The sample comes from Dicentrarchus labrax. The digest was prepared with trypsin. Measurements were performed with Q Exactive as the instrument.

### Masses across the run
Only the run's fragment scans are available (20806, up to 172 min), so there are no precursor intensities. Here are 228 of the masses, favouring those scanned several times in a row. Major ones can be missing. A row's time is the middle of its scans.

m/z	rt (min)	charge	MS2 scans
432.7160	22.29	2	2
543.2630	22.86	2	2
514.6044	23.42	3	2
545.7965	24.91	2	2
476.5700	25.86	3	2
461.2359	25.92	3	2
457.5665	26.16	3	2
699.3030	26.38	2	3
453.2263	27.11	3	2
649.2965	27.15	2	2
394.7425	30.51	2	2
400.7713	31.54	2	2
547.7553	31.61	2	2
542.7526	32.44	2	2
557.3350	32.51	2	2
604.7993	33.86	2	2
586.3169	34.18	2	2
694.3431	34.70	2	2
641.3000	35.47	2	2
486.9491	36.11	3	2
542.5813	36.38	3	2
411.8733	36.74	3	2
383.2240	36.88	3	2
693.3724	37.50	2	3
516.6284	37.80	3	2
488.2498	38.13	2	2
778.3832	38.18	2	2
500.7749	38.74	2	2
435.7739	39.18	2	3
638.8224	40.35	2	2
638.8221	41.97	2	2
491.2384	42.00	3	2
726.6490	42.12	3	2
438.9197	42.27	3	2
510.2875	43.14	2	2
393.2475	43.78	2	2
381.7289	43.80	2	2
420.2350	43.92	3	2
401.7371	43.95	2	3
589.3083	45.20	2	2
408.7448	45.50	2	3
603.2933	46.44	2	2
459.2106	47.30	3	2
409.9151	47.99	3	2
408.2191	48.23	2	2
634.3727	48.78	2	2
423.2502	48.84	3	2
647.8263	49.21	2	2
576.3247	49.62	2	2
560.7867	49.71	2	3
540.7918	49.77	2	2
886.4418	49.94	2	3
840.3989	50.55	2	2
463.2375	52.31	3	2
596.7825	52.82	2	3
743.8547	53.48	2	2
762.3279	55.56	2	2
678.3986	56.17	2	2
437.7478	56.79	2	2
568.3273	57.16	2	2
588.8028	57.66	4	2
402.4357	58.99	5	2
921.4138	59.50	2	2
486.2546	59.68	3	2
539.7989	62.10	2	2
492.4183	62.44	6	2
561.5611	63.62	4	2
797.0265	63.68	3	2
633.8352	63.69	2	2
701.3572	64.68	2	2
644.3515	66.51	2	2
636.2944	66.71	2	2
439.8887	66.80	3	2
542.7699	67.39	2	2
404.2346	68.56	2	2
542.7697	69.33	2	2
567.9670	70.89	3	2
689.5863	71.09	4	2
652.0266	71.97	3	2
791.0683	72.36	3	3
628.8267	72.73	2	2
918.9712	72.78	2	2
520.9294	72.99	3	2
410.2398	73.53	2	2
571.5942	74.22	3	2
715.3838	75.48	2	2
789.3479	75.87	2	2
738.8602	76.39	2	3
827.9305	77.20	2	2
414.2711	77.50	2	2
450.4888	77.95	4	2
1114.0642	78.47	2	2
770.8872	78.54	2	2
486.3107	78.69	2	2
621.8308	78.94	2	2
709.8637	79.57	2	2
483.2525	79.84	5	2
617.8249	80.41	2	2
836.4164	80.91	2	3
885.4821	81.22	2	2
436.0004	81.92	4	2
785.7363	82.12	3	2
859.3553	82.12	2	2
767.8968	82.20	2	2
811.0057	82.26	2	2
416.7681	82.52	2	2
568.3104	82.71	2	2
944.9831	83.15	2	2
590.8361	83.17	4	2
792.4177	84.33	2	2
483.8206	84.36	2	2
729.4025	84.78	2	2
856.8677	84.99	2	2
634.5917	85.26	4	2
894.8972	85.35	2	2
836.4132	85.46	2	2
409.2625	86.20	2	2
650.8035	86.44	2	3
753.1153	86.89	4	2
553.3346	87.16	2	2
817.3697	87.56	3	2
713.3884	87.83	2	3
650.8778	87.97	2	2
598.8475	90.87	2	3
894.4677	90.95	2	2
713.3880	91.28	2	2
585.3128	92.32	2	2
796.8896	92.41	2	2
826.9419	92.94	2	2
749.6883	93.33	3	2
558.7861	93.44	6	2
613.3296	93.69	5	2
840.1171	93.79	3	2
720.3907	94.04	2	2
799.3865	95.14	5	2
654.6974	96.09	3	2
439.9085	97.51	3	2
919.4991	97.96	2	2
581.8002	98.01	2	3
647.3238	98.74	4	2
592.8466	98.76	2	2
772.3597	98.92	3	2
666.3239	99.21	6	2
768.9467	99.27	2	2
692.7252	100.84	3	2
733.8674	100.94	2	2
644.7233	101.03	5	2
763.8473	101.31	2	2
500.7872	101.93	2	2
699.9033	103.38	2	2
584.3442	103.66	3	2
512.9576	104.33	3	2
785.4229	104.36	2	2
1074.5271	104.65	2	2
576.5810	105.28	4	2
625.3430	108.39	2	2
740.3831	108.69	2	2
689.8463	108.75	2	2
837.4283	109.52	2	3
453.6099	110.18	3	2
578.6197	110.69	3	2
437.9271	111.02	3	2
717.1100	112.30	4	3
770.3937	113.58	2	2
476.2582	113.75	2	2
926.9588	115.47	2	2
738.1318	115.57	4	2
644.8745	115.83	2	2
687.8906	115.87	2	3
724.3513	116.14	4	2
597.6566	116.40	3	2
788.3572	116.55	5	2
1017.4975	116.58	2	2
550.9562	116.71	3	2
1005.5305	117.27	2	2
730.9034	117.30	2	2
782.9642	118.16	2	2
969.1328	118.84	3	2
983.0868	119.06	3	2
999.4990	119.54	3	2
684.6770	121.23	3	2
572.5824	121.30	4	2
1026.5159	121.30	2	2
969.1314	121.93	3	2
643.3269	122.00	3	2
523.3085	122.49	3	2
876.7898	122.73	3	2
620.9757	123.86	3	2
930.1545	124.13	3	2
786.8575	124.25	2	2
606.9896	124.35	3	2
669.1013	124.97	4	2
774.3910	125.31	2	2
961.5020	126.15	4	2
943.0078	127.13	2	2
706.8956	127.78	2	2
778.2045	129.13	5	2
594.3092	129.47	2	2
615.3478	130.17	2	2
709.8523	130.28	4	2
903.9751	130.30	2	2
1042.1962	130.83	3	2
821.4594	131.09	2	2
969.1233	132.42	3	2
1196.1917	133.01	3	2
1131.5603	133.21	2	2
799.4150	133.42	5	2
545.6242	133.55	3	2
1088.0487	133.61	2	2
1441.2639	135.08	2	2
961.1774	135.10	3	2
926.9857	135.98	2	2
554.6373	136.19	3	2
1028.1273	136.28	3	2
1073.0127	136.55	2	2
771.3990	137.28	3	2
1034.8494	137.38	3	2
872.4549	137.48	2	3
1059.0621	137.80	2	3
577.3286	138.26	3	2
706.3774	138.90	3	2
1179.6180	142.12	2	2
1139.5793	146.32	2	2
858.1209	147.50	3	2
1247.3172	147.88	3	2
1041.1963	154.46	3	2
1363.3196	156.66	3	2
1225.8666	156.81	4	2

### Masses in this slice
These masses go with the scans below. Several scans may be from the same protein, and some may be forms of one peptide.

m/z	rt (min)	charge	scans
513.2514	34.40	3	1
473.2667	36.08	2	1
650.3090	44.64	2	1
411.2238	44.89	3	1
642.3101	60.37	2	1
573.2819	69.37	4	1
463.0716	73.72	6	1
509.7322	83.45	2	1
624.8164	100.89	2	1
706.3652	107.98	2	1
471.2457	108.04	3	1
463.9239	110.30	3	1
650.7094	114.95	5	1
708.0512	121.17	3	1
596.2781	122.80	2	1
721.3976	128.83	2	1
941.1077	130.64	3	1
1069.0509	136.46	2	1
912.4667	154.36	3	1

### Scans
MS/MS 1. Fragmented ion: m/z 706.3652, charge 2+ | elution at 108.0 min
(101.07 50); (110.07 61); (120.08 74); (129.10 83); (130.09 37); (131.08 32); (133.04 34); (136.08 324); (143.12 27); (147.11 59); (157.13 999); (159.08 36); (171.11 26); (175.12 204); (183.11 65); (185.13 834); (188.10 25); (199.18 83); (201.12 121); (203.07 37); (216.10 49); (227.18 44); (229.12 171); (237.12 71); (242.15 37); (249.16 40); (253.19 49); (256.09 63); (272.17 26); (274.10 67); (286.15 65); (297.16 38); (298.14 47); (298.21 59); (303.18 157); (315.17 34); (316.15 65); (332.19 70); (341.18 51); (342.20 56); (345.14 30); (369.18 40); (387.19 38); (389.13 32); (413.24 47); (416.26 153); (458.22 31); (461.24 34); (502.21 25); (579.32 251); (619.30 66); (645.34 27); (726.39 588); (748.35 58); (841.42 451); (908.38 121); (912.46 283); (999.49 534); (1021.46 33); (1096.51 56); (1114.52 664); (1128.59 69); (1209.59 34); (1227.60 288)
What it could be: {"ALLDSADFYIQR": "confident, 99%"}
From: Formimidoyltransferase-cyclodeaminase (ftcd, A0A8C4H032)
Interpreted peaks: Q immonium 101.07 | F immonium 120.08 | int(SA-CO) 131.08 | Y immonium 136.08 | a2 157.13 | int(SA) 159.08 | y1 175.12 | b2 185.13 | int(LL-CO) 199.18 | int(LD-CO) 201.12 | int(DS) 203.07 | int(LL) 227.18 | int(LD) 229.12 | int(IQ) 242.15 | int(DSA-H2O) 256.09 | int(DSA) 274.10 | y2-NH3 286.15 | int(LDS-H2O) 298.14 | b3 298.21 | y2 303.18 | int(LDS) 316.15 | int(LLD) 342.20 | int(LDSA) 387.19 | int(DSAD) 389.13 | b4 413.24 | y3 416.26 | y4 579.32 | y5 726.39 | y6 841.42 | y7 912.46 | y8 999.49 | y9-H2O 1096.51 | y9 1114.52 | y10-H2O 1209.59 | y10 1227.60

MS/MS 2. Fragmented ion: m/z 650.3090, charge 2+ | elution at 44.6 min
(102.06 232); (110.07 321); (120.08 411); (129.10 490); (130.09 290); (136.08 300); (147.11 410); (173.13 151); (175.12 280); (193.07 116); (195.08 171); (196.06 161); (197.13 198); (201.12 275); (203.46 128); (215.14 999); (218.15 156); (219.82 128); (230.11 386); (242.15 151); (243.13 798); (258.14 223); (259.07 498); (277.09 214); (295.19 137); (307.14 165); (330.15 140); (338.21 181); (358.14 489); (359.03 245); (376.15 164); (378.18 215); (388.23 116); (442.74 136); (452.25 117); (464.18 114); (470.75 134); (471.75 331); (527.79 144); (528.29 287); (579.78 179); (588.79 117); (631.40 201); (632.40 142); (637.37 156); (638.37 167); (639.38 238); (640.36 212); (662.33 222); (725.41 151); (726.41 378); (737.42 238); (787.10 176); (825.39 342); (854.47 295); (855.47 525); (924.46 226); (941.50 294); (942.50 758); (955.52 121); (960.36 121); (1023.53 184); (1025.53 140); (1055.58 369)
What it could be: {"EM(+15.99)VVYGNIAC(+57.02)K": "confident, 99%"}
From: Formimidoyltransferase-cyclodeaminase (ftcd, A0A8C4H032)
Interpreted peaks: a1 102.06 | y1-H2O 129.10 | y1-NH3 130.09 | Y immonium 136.08 | y1 147.11 | b2-H2O 259.07 | b2 277.09 | y2 307.14 | b3-H2O 358.14 | b3 376.15 | y3 378.18 | y6 662.33 | y7 825.39 | y8 924.46 | y9 1023.53

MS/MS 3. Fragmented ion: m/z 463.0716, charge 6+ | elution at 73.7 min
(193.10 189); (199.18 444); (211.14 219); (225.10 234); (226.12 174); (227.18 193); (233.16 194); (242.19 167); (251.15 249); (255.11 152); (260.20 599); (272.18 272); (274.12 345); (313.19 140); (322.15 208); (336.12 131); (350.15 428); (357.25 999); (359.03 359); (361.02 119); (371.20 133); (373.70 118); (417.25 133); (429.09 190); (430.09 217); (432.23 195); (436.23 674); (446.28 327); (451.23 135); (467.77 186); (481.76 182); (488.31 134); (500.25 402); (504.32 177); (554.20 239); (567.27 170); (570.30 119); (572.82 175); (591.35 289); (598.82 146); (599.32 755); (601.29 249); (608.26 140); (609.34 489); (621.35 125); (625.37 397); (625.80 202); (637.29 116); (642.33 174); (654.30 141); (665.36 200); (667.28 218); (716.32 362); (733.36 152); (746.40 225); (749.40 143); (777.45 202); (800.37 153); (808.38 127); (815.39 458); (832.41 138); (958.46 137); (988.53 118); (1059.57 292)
What it could be: {"IVDRIDTDKDGYVSHAELHYWIK": "fairly confident, 90%"}
From: EF-hand domain-containing protein (rcn3, A0A8C4DRV7)
Interpreted peaks: y2-H2O 242.19 | y2 260.20 | y5++ 373.70 | y3 446.28 | y9++ 598.82 | y4 609.34 | y10++ 642.33 | y5 746.40 | y7 988.53 | y8 1059.57

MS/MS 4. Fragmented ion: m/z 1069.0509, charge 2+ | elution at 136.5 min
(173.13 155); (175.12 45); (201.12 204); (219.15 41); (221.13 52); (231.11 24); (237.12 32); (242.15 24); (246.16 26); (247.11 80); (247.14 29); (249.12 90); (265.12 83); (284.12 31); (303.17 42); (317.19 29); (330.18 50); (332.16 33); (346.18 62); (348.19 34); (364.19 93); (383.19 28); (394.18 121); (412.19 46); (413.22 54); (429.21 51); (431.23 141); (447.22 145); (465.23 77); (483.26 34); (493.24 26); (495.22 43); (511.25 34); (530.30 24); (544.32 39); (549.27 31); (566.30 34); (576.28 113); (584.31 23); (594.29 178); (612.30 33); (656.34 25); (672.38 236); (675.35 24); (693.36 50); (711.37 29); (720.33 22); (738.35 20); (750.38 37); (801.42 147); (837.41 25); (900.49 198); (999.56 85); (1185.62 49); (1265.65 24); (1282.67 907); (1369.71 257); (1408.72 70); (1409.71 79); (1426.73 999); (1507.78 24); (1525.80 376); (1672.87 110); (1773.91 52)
What it could be: {"TVYTFVGSPDAVVEGALNAAR": "confident, 99%"}
From: Formimidoyltransferase-cyclodeaminase (ftcd, A0A8C4H032)
Interpreted peaks: a2 173.13 | y1 175.12 | b2 201.12 | int(FV-CO) 219.15 | int(TF-CO) 221.13 | int(TF-H2O) 231.11 | int(YT-CO) 237.12 | int(GAL) 242.15 | y2 246.16 | int(YT-H2O) 247.11 | int(FV) 247.14 | int(TF) 249.12 | int(YT) 265.12 | int(PDA) 284.12 | y3 317.19 | int(TFV-H2O) 330.18 | b3-H2O 346.18 | int(TFV) 348.19 | b3 364.19 | int(PDAV) 383.19 | int(YTF-H2O) 394.18 | int(YTF) 412.19 | b4-H2O 447.22 | b4 465.23 | int(VYTF) 511.25 | y5 544.32 | y12-H2O++ 584.31 | b5-H2O 594.29 | b5 612.30 | y7 672.38 | b6-H2O 693.36 | b6 711.37 | b7-H2O 750.38 | y8 801.42 | b8-H2O 837.41 | y9 900.49 | y10 999.56 | y12 1185.62 | y13-NH3 1265.65 | y13 1282.67 | y14 1369.71 | y15-H2O 1408.72 | y15-NH3 1409.71 | y15 1426.73 | y16-H2O 1507.78 | y16 1525.80 | y17 1672.87 | y18 1773.91

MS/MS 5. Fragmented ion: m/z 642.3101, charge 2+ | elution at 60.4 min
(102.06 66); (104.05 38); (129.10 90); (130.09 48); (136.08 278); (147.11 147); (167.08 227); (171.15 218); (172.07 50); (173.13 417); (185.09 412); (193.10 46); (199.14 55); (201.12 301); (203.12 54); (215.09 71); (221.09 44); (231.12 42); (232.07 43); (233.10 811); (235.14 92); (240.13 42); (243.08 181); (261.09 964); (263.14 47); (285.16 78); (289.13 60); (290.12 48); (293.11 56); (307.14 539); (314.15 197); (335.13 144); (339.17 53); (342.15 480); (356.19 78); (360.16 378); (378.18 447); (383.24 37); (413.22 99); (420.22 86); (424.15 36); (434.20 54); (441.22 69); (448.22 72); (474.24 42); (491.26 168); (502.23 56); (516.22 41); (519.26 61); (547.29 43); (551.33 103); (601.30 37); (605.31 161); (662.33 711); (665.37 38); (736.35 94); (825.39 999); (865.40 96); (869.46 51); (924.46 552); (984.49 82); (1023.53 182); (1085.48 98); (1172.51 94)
Against scan 2, the neutral mass is about 16.00 Da lighter. Shared peaks include scan 2's y1, y2, y3, y6, y7, y8 and y9. Shifted by that mass: that scan's b2 to 261.09, b3 to 360.16.
What it could be: {"EMVVYGNIAC(+57.02)K": "confident, 99%"}
From: Formimidoyltransferase-cyclodeaminase (ftcd, A0A8C4H032)
Interpreted peaks: a1 102.06 | M immonium 104.05 | y1-H2O 129.10 | y1-NH3 130.09 | Y immonium 136.08 | y1 147.11 | int(VV-CO) 171.15 | int(GN) 172.07 | int(YG-CO) 193.10 | int(VV) 199.14 | int(MV-CO) 203.12 | int(YG) 221.09 | int(MV) 231.12 | int(AC(+57.02)) 232.07 | a2 233.10 | int(VY-CO) 235.14 | b2-H2O 243.08 | b2 261.09 | int(VY) 263.14 | int(GNI) 285.16 | y2-H2O 289.13 | y2-NH3 290.12 | y2 307.14 | int(YGN) 335.13 | b3-H2O 342.15 | int(GNIA) 356.19 | b3 360.16 | y3 378.18 | int(VYGN) 434.20 | b4-H2O 441.22 | int(YGNI) 448.22 | y4-NH3 474.24 | y4 491.26 | y5 605.31 | y6 662.33 | y7 825.39 | y8 924.46 | y9 1023.53
Likely co-fragmented peptide: LSGYEMEESIK (2+, m/z 643.30): b2 201.12 | y6 736.35 | y7 865.40 | y9 1085.48 | y10 1172.51

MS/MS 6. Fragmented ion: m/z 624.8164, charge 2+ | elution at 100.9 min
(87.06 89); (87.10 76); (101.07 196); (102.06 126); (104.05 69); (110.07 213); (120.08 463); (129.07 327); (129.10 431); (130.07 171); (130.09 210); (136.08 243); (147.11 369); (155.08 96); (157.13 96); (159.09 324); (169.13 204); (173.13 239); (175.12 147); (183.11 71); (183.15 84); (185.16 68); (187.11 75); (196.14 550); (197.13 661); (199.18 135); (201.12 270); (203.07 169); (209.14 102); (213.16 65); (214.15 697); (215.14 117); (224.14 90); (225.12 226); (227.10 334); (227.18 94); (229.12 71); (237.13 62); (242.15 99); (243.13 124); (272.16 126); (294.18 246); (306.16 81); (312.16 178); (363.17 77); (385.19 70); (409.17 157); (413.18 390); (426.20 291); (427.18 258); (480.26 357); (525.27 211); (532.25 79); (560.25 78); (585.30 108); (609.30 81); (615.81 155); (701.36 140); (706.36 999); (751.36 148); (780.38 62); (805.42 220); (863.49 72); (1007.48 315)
What it could be: {"QISDVPEWFK": "confident, 99%"}
From: Acetoacetyl-CoA synthetase (aacs, A0A8C4HZ94)
Interpreted peaks: a1 101.07 | E immonium 102.06 | F immonium 120.08 | y1-H2O 129.10 | y1-NH3 130.09 | y1 147.11 | W immonium 159.09 | int(VP-CO) 169.13 | int(IS-CO) 173.13 | int(IS-H2O) 183.11 | int(VP) 197.13 | int(IS) 201.12 | int(SD) 203.07 | a2 214.15 | b2-H2O 224.14 | b2-NH3 225.12 | int(PE) 227.10 | b2 242.15 | y2 294.18 | b3-NH3 312.16 | int(PEW) 413.18 | b4-H2O 426.20 | b4-NH3 427.18 | y3 480.26 | b5-H2O 525.27 | int(PEWF) 560.25 | y4 609.30 | parent-H2O++ 615.81 | y5 706.36 | b7-H2O 751.36 | y6 805.42 | y8 1007.48

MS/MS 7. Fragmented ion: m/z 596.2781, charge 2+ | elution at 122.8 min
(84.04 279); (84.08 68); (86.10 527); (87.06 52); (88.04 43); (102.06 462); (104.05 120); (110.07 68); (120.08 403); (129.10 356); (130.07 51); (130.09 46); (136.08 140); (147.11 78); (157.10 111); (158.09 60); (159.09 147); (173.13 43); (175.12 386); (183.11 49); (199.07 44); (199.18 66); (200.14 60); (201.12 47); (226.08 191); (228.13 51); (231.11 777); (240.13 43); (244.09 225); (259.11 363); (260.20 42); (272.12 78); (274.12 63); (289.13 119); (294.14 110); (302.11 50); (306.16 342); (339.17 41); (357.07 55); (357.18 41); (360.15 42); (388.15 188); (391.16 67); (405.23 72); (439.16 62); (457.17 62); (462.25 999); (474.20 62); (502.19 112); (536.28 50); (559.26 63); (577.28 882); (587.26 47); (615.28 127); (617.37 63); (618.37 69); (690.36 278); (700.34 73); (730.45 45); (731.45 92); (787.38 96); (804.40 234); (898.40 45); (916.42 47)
What it could be: {"(-17.03)-QFENLDGVMR": "confident, 99%"}
From: Formimidoyltransferase-cyclodeaminase (ftcd, A0A8C4H032)
Interpreted peaks: a1 84.04 | L/I immonium 86.10 | N immonium 87.06 | D immonium 88.04 | E immonium 102.06 | M immonium 104.05 | F immonium 120.08 | int(GV-CO) 129.10 | int(GV) 157.10 | y1-NH3 158.09 | y1 175.12 | int(NL-CO) 200.14 | int(EN-H2O) 226.08 | int(NL) 228.13 | a2 231.11 | int(EN) 244.09 | b2 259.11 | int(DGV) 272.12 | y2-NH3 289.13 | y2 306.16 | int(ENL-H2O) 339.17 | int(ENL) 357.18 | a3 360.15 | b3 388.15 | int(FEN) 391.16 | y3 405.23 | y4 462.25 | a4 474.20 | b4 502.19 | y5-H2O 559.26 | y5 577.28 | b5 615.28 | y6 690.36 | y7-NH3 787.38 | y7 804.40 | y8-NH3 916.42

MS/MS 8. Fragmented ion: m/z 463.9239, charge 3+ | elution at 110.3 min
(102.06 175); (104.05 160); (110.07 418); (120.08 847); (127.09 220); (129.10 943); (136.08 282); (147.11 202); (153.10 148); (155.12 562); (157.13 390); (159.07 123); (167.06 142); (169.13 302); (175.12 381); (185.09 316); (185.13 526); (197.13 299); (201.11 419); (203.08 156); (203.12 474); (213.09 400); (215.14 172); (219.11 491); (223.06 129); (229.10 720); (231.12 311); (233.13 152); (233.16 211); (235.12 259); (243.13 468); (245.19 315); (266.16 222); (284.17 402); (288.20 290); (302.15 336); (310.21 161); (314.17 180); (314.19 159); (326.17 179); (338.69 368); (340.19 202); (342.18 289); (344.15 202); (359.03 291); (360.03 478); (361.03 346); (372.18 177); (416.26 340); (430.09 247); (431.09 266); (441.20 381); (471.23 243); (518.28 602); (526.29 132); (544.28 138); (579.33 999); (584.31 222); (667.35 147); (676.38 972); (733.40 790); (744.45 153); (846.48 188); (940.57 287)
What it could be: {"VMALELGPYQIR": "confident, 99%"}
From: Dicarbonyl/L-xylulose reductase (A0A8C4HM25)
Interpreted peaks: E immonium 102.06 | M immonium 104.05 | Y immonium 136.08 | y1 175.12 | a2 203.12 | b2 231.12 | y2 288.20 | b3 302.15 | int(ALE) 314.17 | y5++ 338.69 | y3 416.26 | b5 544.28 | y4 579.33 | y5 676.38 | y6 733.40 | y7 846.48

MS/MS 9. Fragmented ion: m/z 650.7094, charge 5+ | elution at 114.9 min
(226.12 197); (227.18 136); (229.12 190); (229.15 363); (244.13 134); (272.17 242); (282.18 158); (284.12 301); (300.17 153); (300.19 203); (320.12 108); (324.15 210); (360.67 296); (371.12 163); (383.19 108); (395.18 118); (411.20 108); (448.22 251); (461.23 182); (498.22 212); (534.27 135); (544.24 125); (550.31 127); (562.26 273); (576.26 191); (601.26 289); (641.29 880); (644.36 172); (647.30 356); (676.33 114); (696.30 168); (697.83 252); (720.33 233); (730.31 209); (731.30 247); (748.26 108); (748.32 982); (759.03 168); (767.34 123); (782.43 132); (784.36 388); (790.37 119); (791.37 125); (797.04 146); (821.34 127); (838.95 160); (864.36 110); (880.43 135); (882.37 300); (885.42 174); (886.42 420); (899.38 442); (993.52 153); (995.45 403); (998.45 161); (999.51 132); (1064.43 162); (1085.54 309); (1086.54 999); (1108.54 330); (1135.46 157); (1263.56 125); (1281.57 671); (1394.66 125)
What it could be: {"DANKDGFLDGSEVAHWILPGEVDHADNEAK": "fairly confident, 90%"}
From: EF-hand domain-containing protein (rcn3, A0A8C4DRV7)
Interpreted peaks: int(IL) 227.18 | int(LD) 229.12 | int(KD) 244.13 | int(WI-CO) 272.17 | int(PGE) 284.12 | int(WI) 300.17 | int(DGF) 320.12 | int(HW) 324.15 | int(PGEV) 383.19 | int(AHW) 395.18 | b4-H2O 411.20 | int(KDGF) 448.22 | y4 461.23 | int(PGEVD) 498.22 | b5 544.24 | int(HWIL) 550.31 | y5 576.26 | b6 601.26 | y12++ 641.29 | y6 647.30 | y13++ 697.83 | a7 720.33 | b7-H2O 730.31 | b7-NH3 731.30 | b7 748.32 | y7 784.36 | y22+++ 797.04 | y8 899.38 | y9 998.45 | y12-H2O 1263.56 | y12 1281.57 | y13 1394.66

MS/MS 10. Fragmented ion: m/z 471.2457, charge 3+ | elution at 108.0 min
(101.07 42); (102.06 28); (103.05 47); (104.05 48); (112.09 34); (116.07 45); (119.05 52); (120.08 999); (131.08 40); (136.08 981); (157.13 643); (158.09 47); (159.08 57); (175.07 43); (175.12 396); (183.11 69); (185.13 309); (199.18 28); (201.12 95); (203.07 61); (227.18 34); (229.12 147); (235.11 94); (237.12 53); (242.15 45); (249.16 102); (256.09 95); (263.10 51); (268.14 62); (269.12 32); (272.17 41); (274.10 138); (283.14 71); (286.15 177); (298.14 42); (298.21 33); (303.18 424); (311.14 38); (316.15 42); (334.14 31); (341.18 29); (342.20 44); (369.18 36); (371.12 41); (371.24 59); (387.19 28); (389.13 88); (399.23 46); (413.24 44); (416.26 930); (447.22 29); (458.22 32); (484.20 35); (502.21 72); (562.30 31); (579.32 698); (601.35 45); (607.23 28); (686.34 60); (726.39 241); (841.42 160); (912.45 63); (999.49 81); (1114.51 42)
Same neutral mass as scan 1, at another charge and at about the same time. Recurring here: that scan's y2, y3, y4, y5, y6, y7, y8 and y9.
What it could be: {"ALLDSADFYIQR": "confident, 99%"}
From: Formimidoyltransferase-cyclodeaminase (ftcd, A0A8C4H032)
Interpreted peaks: Q immonium 101.07 | R-NH3 immonium 112.09 | F immonium 120.08 | int(SA-CO) 131.08 | Y immonium 136.08 | a2 157.13 | y1-NH3 158.09 | int(SA) 159.08 | int(DS-CO) 175.07 | y1 175.12 | b2 185.13 | int(LL-CO) 199.18 | int(LD-CO) 201.12 | int(DS) 203.07 | int(LL) 227.18 | int(LD) 229.12 | int(DF-CO) 235.11 | int(IQ) 242.15 | int(DSA-H2O) 256.09 | int(DF) 263.10 | int(DSA) 274.10 | int(FY-CO) 283.14 | y2-NH3 286.15 | int(LDS-H2O) 298.14 | b3 298.21 | y2 303.18 | int(FY) 311.14 | int(LDS) 316.15 | int(ADF) 334.14 | int(LLD) 342.20 | int(LDSA) 387.19 | int(DSAD) 389.13 | y3-NH3 399.23 | b4 413.24 | y3 416.26 | y4-NH3 562.30 | y4 579.32 | b7 686.34 | y5 726.39 | y6 841.42 | y7 912.45 | y8 999.49 | y9 1114.51

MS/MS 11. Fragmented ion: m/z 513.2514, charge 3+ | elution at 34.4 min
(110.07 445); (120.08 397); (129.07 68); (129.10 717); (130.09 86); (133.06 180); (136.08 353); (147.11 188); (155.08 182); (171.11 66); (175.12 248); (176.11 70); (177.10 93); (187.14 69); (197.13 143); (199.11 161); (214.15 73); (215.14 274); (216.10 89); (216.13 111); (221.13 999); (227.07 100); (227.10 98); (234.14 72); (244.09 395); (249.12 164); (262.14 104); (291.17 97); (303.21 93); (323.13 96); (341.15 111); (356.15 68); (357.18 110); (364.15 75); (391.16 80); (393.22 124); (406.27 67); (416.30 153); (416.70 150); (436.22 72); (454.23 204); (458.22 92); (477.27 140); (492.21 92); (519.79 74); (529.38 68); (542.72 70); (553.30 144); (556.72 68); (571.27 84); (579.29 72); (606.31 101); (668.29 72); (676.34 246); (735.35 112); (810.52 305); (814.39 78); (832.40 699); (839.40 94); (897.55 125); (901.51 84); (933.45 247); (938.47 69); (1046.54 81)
What it could be: {"TFDQLTPEESKDK": "confident, 99%"}
From: EF-hand domain-containing protein (rcn3, A0A8C4DRV7)
Interpreted peaks: F immonium 120.08 | y1-H2O 129.10 | y1-NH3 130.09 | y1 147.11 | a2 221.13 | b2 249.12 | y2 262.14 | int(PEE) 356.15 | int(DQL) 357.18 | b3 364.15 | int(FDQ) 391.16 | y7++ 416.70 | y8-H2O++ 458.22 | y4 477.27 | b4 492.21 | int(PEESK) 571.27 | y10-NH3++ 579.29 | y5 606.31 | y6 735.35 | y7-H2O 814.39 | y7 832.40 | y8 933.45 | y9 1046.54

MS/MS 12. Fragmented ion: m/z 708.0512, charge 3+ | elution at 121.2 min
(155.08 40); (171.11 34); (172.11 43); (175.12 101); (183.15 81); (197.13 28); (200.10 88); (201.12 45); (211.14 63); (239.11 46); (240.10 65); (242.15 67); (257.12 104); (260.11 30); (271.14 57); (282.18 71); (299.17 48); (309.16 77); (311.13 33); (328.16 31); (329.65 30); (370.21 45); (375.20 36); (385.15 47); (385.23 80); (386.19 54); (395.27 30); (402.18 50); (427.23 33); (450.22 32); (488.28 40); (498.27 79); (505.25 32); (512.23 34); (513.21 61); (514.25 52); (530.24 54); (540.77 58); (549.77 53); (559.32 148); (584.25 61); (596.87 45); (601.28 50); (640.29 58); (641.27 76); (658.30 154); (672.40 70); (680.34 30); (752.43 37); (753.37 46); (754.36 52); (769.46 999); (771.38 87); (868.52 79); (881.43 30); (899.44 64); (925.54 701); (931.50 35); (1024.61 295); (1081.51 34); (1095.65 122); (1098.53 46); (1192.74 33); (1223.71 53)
What it could be: {"QAAMQAGLQQAVGVPLALAER": "confident, 99%"}
From: Formimidoyltransferase-cyclodeaminase (ftcd, A0A8C4H032)
Interpreted peaks: int(GL) 171.11 | a2 172.11 | y1 175.12 | int(PL-CO) 183.15 | int(VP) 197.13 | b2 200.10 | int(PL) 211.14 | int(LQ) 242.15 | int(QQ) 257.12 | int(MQ) 260.11 | b3 271.14 | int(PLA) 282.18 | int(GLQ) 299.17 | int(QQA) 328.16 | int(LQQ) 370.21 | y3 375.20 | b4-NH3 385.15 | y7++ 385.23 | int(PLAL) 395.27 | b4 402.18 | int(GLQQ) 427.23 | y4 488.28 | b5-H2O 512.23 | b5-NH3 513.21 | b5 530.24 | y5 559.32 | b6-NH3 584.25 | b6 601.28 | b7-H2O 640.29 | b7-NH3 641.27 | b7 658.30 | y6 672.40 | y7-NH3 752.43 | b8-H2O 753.37 | b8-NH3 754.36 | y7 769.46 | b8 771.38 | y8 868.52 | b9-H2O 881.43 | b9 899.44 | y9 925.54 | y10 1024.61 | b11-NH3 1081.51 | y11 1095.65 | b11 1098.53 | y12 1223.71

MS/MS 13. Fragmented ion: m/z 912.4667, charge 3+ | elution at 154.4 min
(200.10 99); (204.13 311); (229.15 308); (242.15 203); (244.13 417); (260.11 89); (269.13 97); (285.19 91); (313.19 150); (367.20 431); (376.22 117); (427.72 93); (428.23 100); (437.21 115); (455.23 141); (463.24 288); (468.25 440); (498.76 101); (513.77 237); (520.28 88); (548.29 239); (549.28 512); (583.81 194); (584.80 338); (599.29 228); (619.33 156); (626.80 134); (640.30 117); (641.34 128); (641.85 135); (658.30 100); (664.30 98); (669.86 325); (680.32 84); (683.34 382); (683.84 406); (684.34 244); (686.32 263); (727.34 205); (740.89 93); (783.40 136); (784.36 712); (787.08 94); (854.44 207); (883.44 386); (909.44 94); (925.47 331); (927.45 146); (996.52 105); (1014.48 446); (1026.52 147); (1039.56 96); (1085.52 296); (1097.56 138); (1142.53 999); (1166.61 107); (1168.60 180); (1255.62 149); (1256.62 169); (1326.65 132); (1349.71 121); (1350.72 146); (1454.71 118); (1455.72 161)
What it could be: {"TAAPGGGSVSAAVAALGAALGAMVGQMTYGK": "confident, 99%"}
From: Formimidoyltransferase-cyclodeaminase (ftcd, A0A8C4H032)
Interpreted peaks: int(GAA) 200.10 | y2 204.13 | int(AAV) 242.15 | b3 244.13 | int(QM) 260.11 | int(PGGG) 269.13 | int(AAVA) 313.19 | y3 367.20 | b6-H2O 437.21 | b6 455.23 | y4 468.25 | y6 727.34 | y7 784.36 | y8 883.44 | b12-H2O 909.44 | b12 927.45 | y9 1014.48 | b13 1026.52 | y10 1085.52 | b14 1097.56 | y11 1142.53 | b15 1168.60 | y12 1255.62 | y12 M+1 1256.62 | y13 1326.65 | y15 1454.71 | y15 M+1 1455.72

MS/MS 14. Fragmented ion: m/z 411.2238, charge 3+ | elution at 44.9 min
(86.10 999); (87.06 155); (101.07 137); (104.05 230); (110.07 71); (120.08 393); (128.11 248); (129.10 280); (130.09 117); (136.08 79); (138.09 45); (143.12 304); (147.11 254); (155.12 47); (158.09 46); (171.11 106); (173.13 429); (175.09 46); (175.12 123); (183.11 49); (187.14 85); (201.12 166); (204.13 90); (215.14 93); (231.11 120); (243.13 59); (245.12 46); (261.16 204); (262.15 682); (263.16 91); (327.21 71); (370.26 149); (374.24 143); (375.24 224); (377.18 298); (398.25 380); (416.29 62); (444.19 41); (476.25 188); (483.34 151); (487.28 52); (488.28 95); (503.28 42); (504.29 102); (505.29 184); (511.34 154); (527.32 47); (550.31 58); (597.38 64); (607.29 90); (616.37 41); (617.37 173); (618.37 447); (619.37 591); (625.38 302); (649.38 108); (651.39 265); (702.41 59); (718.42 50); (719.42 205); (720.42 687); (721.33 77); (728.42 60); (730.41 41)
What it could be: {"RGLAINMVDSR": "confident, 99%"}
From: RNA helicase (DDX19B, E6ZFF1)
Interpreted peaks: L/I immonium 86.10 | N immonium 87.06 | M immonium 104.05 | y1-NH3 158.09 | y1 175.12 | y2-NH3 245.12 | y2 262.15 | b3 327.21 | a4 370.26 | y3 377.18 | b4 398.25 | y4 476.25 | a5 483.34 | b5 511.34 | a6 597.38 | y5 607.29 | b6 625.38 | y6 721.33

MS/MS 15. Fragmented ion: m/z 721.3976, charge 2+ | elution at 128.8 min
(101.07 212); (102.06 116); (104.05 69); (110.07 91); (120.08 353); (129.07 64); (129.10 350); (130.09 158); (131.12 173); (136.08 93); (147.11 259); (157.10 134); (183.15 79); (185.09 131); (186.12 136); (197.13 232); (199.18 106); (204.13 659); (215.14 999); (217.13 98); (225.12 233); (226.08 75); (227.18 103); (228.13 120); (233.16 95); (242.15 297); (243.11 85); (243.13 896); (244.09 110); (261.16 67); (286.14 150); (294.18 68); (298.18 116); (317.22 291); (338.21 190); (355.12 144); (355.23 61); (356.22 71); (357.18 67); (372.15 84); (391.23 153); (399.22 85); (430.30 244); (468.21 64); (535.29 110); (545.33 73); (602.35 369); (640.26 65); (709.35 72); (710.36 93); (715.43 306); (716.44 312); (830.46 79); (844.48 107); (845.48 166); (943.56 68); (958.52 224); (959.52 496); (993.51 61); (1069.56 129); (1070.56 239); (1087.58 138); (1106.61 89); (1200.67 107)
What it could be: {"ELLQNELGDLLGK": "confident, 99%"}
From: Protein S100 (A0A8C4FEB0)
Interpreted peaks: Q immonium 101.07 | a1 102.06 | y1-H2O 129.10 | y1-NH3 130.09 | y1 147.11 | y2-H2O 186.12 | int(LL-CO) 199.18 | y2 204.13 | a2 215.14 | b2-H2O 225.12 | int(NE-H2O) 226.08 | int(LL) 227.18 | int(LQ) 242.15 | int(QN) 243.11 | b2 243.13 | int(NE) 244.09 | int(LGD) 286.14 | y3 317.22 | b3-H2O 338.21 | int(LLQ) 355.23 | b3 356.22 | int(NEL) 357.18 | int(QNE) 372.15 | int(LGDL) 399.22 | y4 430.30 | y5 545.33 | y6 602.35 | b6-H2O 709.35 | y7 715.43 | y8 844.48 | y9 958.52 | y10-NH3 1069.56

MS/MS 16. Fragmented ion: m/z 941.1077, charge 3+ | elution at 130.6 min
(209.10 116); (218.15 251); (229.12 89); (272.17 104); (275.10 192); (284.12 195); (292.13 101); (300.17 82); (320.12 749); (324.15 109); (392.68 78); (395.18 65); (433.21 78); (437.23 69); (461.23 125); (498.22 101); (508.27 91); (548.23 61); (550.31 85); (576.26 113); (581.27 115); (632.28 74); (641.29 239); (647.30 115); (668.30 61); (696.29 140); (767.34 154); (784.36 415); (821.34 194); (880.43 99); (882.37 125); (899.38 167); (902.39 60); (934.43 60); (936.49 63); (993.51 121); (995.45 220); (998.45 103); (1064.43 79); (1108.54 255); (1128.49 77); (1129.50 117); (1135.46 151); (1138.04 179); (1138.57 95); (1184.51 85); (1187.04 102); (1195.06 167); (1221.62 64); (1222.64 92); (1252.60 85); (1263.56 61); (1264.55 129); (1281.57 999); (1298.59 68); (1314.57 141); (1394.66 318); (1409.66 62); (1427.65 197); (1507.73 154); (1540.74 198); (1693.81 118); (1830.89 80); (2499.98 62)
Relative to scan 9, this peptide measures about 428.21 Da lighter. Recurring here: scan 9's y5, y6, y7, y8, y9, y12, y12++ and y13. Moved by the same mass: scan 9's b7 to 320.12 (b3 here).
What it could be: {"DGFLDGSEVAHWILPGEVDHADNEAK": "confident, 99%"}
From: EF-hand domain-containing protein (rcn3, A0A8C4DRV7)
Interpreted peaks: int(AH) 209.10 | y2 218.15 | int(LD) 229.12 | int(WI-CO) 272.17 | int(PGE) 284.12 | a3 292.13 | int(WI) 300.17 | b3 320.12 | int(HW) 324.15 | y7++ 392.68 | int(AHW) 395.18 | b4 433.21 | int(HWI) 437.23 | y4 461.23 | int(PGEVD) 498.22 | int(AHWI) 508.27 | b5 548.23 | int(HWIL) 550.31 | y5 576.26 | y12-H2O++ 632.28 | y12++ 641.29 | y6 647.30 | y7 784.36 | b8 821.34 | y8-NH3 882.37 | y8 899.38 | b9-H2O 902.39 | y9 998.45 | b11 1128.49 | y11 1184.51 | y22++ 1195.06 | y12-H2O 1263.56 | y12-NH3 1264.55 | y12 1281.57 | b12 1314.57 | y13 1394.66 | b13-H2O 1409.66 | b13 1427.65 | y14 1507.73 | b14 1540.74 | y15 1693.81

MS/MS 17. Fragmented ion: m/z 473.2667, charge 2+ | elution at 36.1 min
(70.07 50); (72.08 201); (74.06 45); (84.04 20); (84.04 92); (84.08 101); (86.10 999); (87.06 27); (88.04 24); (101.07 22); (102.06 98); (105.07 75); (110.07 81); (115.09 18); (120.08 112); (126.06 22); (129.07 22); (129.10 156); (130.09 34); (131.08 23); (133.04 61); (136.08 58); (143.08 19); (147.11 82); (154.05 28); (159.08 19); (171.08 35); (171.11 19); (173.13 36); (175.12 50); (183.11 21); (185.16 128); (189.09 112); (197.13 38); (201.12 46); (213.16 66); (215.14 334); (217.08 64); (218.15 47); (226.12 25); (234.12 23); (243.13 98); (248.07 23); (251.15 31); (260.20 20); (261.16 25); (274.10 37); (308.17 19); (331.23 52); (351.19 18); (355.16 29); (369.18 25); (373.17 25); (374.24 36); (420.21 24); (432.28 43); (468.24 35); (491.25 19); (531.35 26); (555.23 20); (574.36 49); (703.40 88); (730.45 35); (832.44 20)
What it could be: {"LEGDVTLAK": "confident, 99%"}
From: Pleckstrin homology domain containing A5 (LOC127352755, A0A8C4HL15)
Interpreted peaks: V immonium 72.08 | T immonium 74.06 | E-H2O immonium 84.04 | K-NH3 immonium 84.08 | L/I immonium 86.10 | D immonium 88.04 | E immonium 102.06 | y1-H2O 129.10 | y1-NH3 130.09 | y1 147.11 | y2-NH3 201.12 | a2 215.14 | y2 218.15 | b2 243.13 | y3 331.23 | int(GDVT) 373.17 | y4 432.28 | y5 531.35 | y7 703.40 | y8 832.44

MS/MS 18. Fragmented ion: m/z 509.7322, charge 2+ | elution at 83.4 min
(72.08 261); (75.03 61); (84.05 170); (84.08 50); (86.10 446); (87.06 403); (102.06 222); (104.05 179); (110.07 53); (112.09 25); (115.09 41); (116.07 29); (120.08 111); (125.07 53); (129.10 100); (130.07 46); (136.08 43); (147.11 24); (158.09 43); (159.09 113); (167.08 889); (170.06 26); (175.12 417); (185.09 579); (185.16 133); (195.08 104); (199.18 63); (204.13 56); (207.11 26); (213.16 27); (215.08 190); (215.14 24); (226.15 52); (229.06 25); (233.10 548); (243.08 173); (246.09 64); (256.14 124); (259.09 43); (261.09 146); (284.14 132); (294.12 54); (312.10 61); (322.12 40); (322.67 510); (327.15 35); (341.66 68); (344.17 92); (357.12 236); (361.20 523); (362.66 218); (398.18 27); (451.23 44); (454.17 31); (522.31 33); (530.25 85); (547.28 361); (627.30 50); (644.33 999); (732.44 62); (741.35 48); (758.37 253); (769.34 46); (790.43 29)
What it could be: {"EMNPWWR": "confident, 99%"}
From: Fucose binding lectin (B5AXH0)
Interpreted peaks: E-H2O immonium 84.05 | N immonium 87.06 | a1 102.06 | M immonium 104.05 | R-NH3 immonium 112.09 | y1-NH3 158.09 | W immonium 159.09 | y1 175.12 | a2 233.10 | b2-H2O 243.08 | int(MN) 246.09 | int(PW-CO) 256.14 | b2 261.09 | int(PW) 284.14 | y4++ 322.67 | y2-NH3 344.17 | b3-H2O 357.12 | y2 361.20 | int(NPW) 398.18 | b4-H2O 454.17 | y3-NH3 530.25 | y3 547.28 | y4-NH3 627.30 | y4 644.33 | y5-NH3 741.35 | y5 758.37

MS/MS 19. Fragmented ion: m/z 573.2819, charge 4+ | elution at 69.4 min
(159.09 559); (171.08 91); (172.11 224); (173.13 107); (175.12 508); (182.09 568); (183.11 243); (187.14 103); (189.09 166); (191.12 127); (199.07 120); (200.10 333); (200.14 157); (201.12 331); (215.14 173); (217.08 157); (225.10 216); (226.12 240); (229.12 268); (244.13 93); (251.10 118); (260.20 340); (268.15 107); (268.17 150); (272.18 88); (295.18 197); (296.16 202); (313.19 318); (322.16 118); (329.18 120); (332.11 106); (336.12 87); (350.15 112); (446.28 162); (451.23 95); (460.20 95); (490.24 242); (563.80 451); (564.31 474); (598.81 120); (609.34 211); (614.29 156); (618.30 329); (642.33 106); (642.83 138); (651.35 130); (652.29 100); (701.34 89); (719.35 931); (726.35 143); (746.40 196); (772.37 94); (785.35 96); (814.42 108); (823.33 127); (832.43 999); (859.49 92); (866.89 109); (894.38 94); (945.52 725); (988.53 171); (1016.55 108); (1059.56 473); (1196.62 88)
Relative to scan 3, the neutral mass is about 483.29 Da lighter. Shared peaks include that scan's y2, y3, y4, y5, y7, y8, y9++ and y10++.
What it could be: {"IDTDKDGYVSHAELHYWIK": "confident, 99%"}
From: EF-hand domain-containing protein (rcn3, A0A8C4DRV7)
Interpreted peaks: W immonium 159.09 | a2 201.12 | b2 229.12 | y2 260.20 | int(DTD) 332.11 | int(DGY) 336.12 | y3 446.28 | int(HAEL) 451.23 | int(DTDK) 460.20 | y9++ 598.81 | y4 609.34 | y10++ 642.33 | y10++ M+1 642.83 | y18+++ 726.35 | y5 746.40 | y6 859.49 | y7 988.53 | y8 1059.56 | y9 1196.62

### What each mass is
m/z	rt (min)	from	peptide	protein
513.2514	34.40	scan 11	TFDQLTPEESKDK	rcn3
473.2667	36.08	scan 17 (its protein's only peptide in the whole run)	LEGDVTLAK	Pleckstrin homology domain containing A5 (A0A8C4HL15) (rests on one peptide)
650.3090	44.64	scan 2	EM(+15.99)VVYGNIAC(+57.02)K	ftcd
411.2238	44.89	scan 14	RGLAINMVDSR	DDX19B
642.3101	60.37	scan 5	EMVVYGNIAC(+57.02)K	ftcd
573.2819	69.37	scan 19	IDTDKDGYVSHAELHYWIK	rcn3
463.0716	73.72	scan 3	IVDRIDTDKDGYVSHAELHYWIK	rcn3
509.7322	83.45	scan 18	EMNPWWR	Fucose binding lectin (B5AXH0)
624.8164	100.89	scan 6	QISDVPEWFK	aacs
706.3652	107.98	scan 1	ALLDSADFYIQR	ftcd
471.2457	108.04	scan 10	ALLDSADFYIQR	ftcd
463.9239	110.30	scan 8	VMALELGPYQIR	Dicarbonyl/L-xylulose reductase (A0A8C4HM25)
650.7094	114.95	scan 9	DANKDGFLDGSEVAHWILPGEVDHADNEAK	rcn3
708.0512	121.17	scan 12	QAAMQAGLQQAVGVPLALAER	ftcd
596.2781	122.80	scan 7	(-17.03)-QFENLDGVMR	ftcd
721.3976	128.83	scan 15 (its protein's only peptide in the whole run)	ELLQNELGDLLGK	Protein S100 (A0A8C4FEB0) (rests on one peptide)
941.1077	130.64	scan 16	DGFLDGSEVAHWILPGEVDHADNEAK	rcn3
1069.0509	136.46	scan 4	TVYTFVGSPDAVVEGALNAAR	ftcd
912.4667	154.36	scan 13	TAAPGGGSVSAAVAALGAALGAMVGQMTYGK	ftcd

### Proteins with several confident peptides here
- Scans 1, 2, 4, 5, 7, 10, 12 and 13: 6 peptides of Formimidoyltransferase-cyclodeaminase (ftcd, A0A8C4H032). These scans cover residues 53-73, 283-294, 356-386, 388-397, 442-462 and 472-482 of its 545 residues.
- Scans 3, 9, 11, 16 and 19: 5 peptides of EF-hand domain-containing protein (rcn3, A0A8C4DRV7). These scans cover residues 62-74, 78-100 and 246-275 of its 320 residues.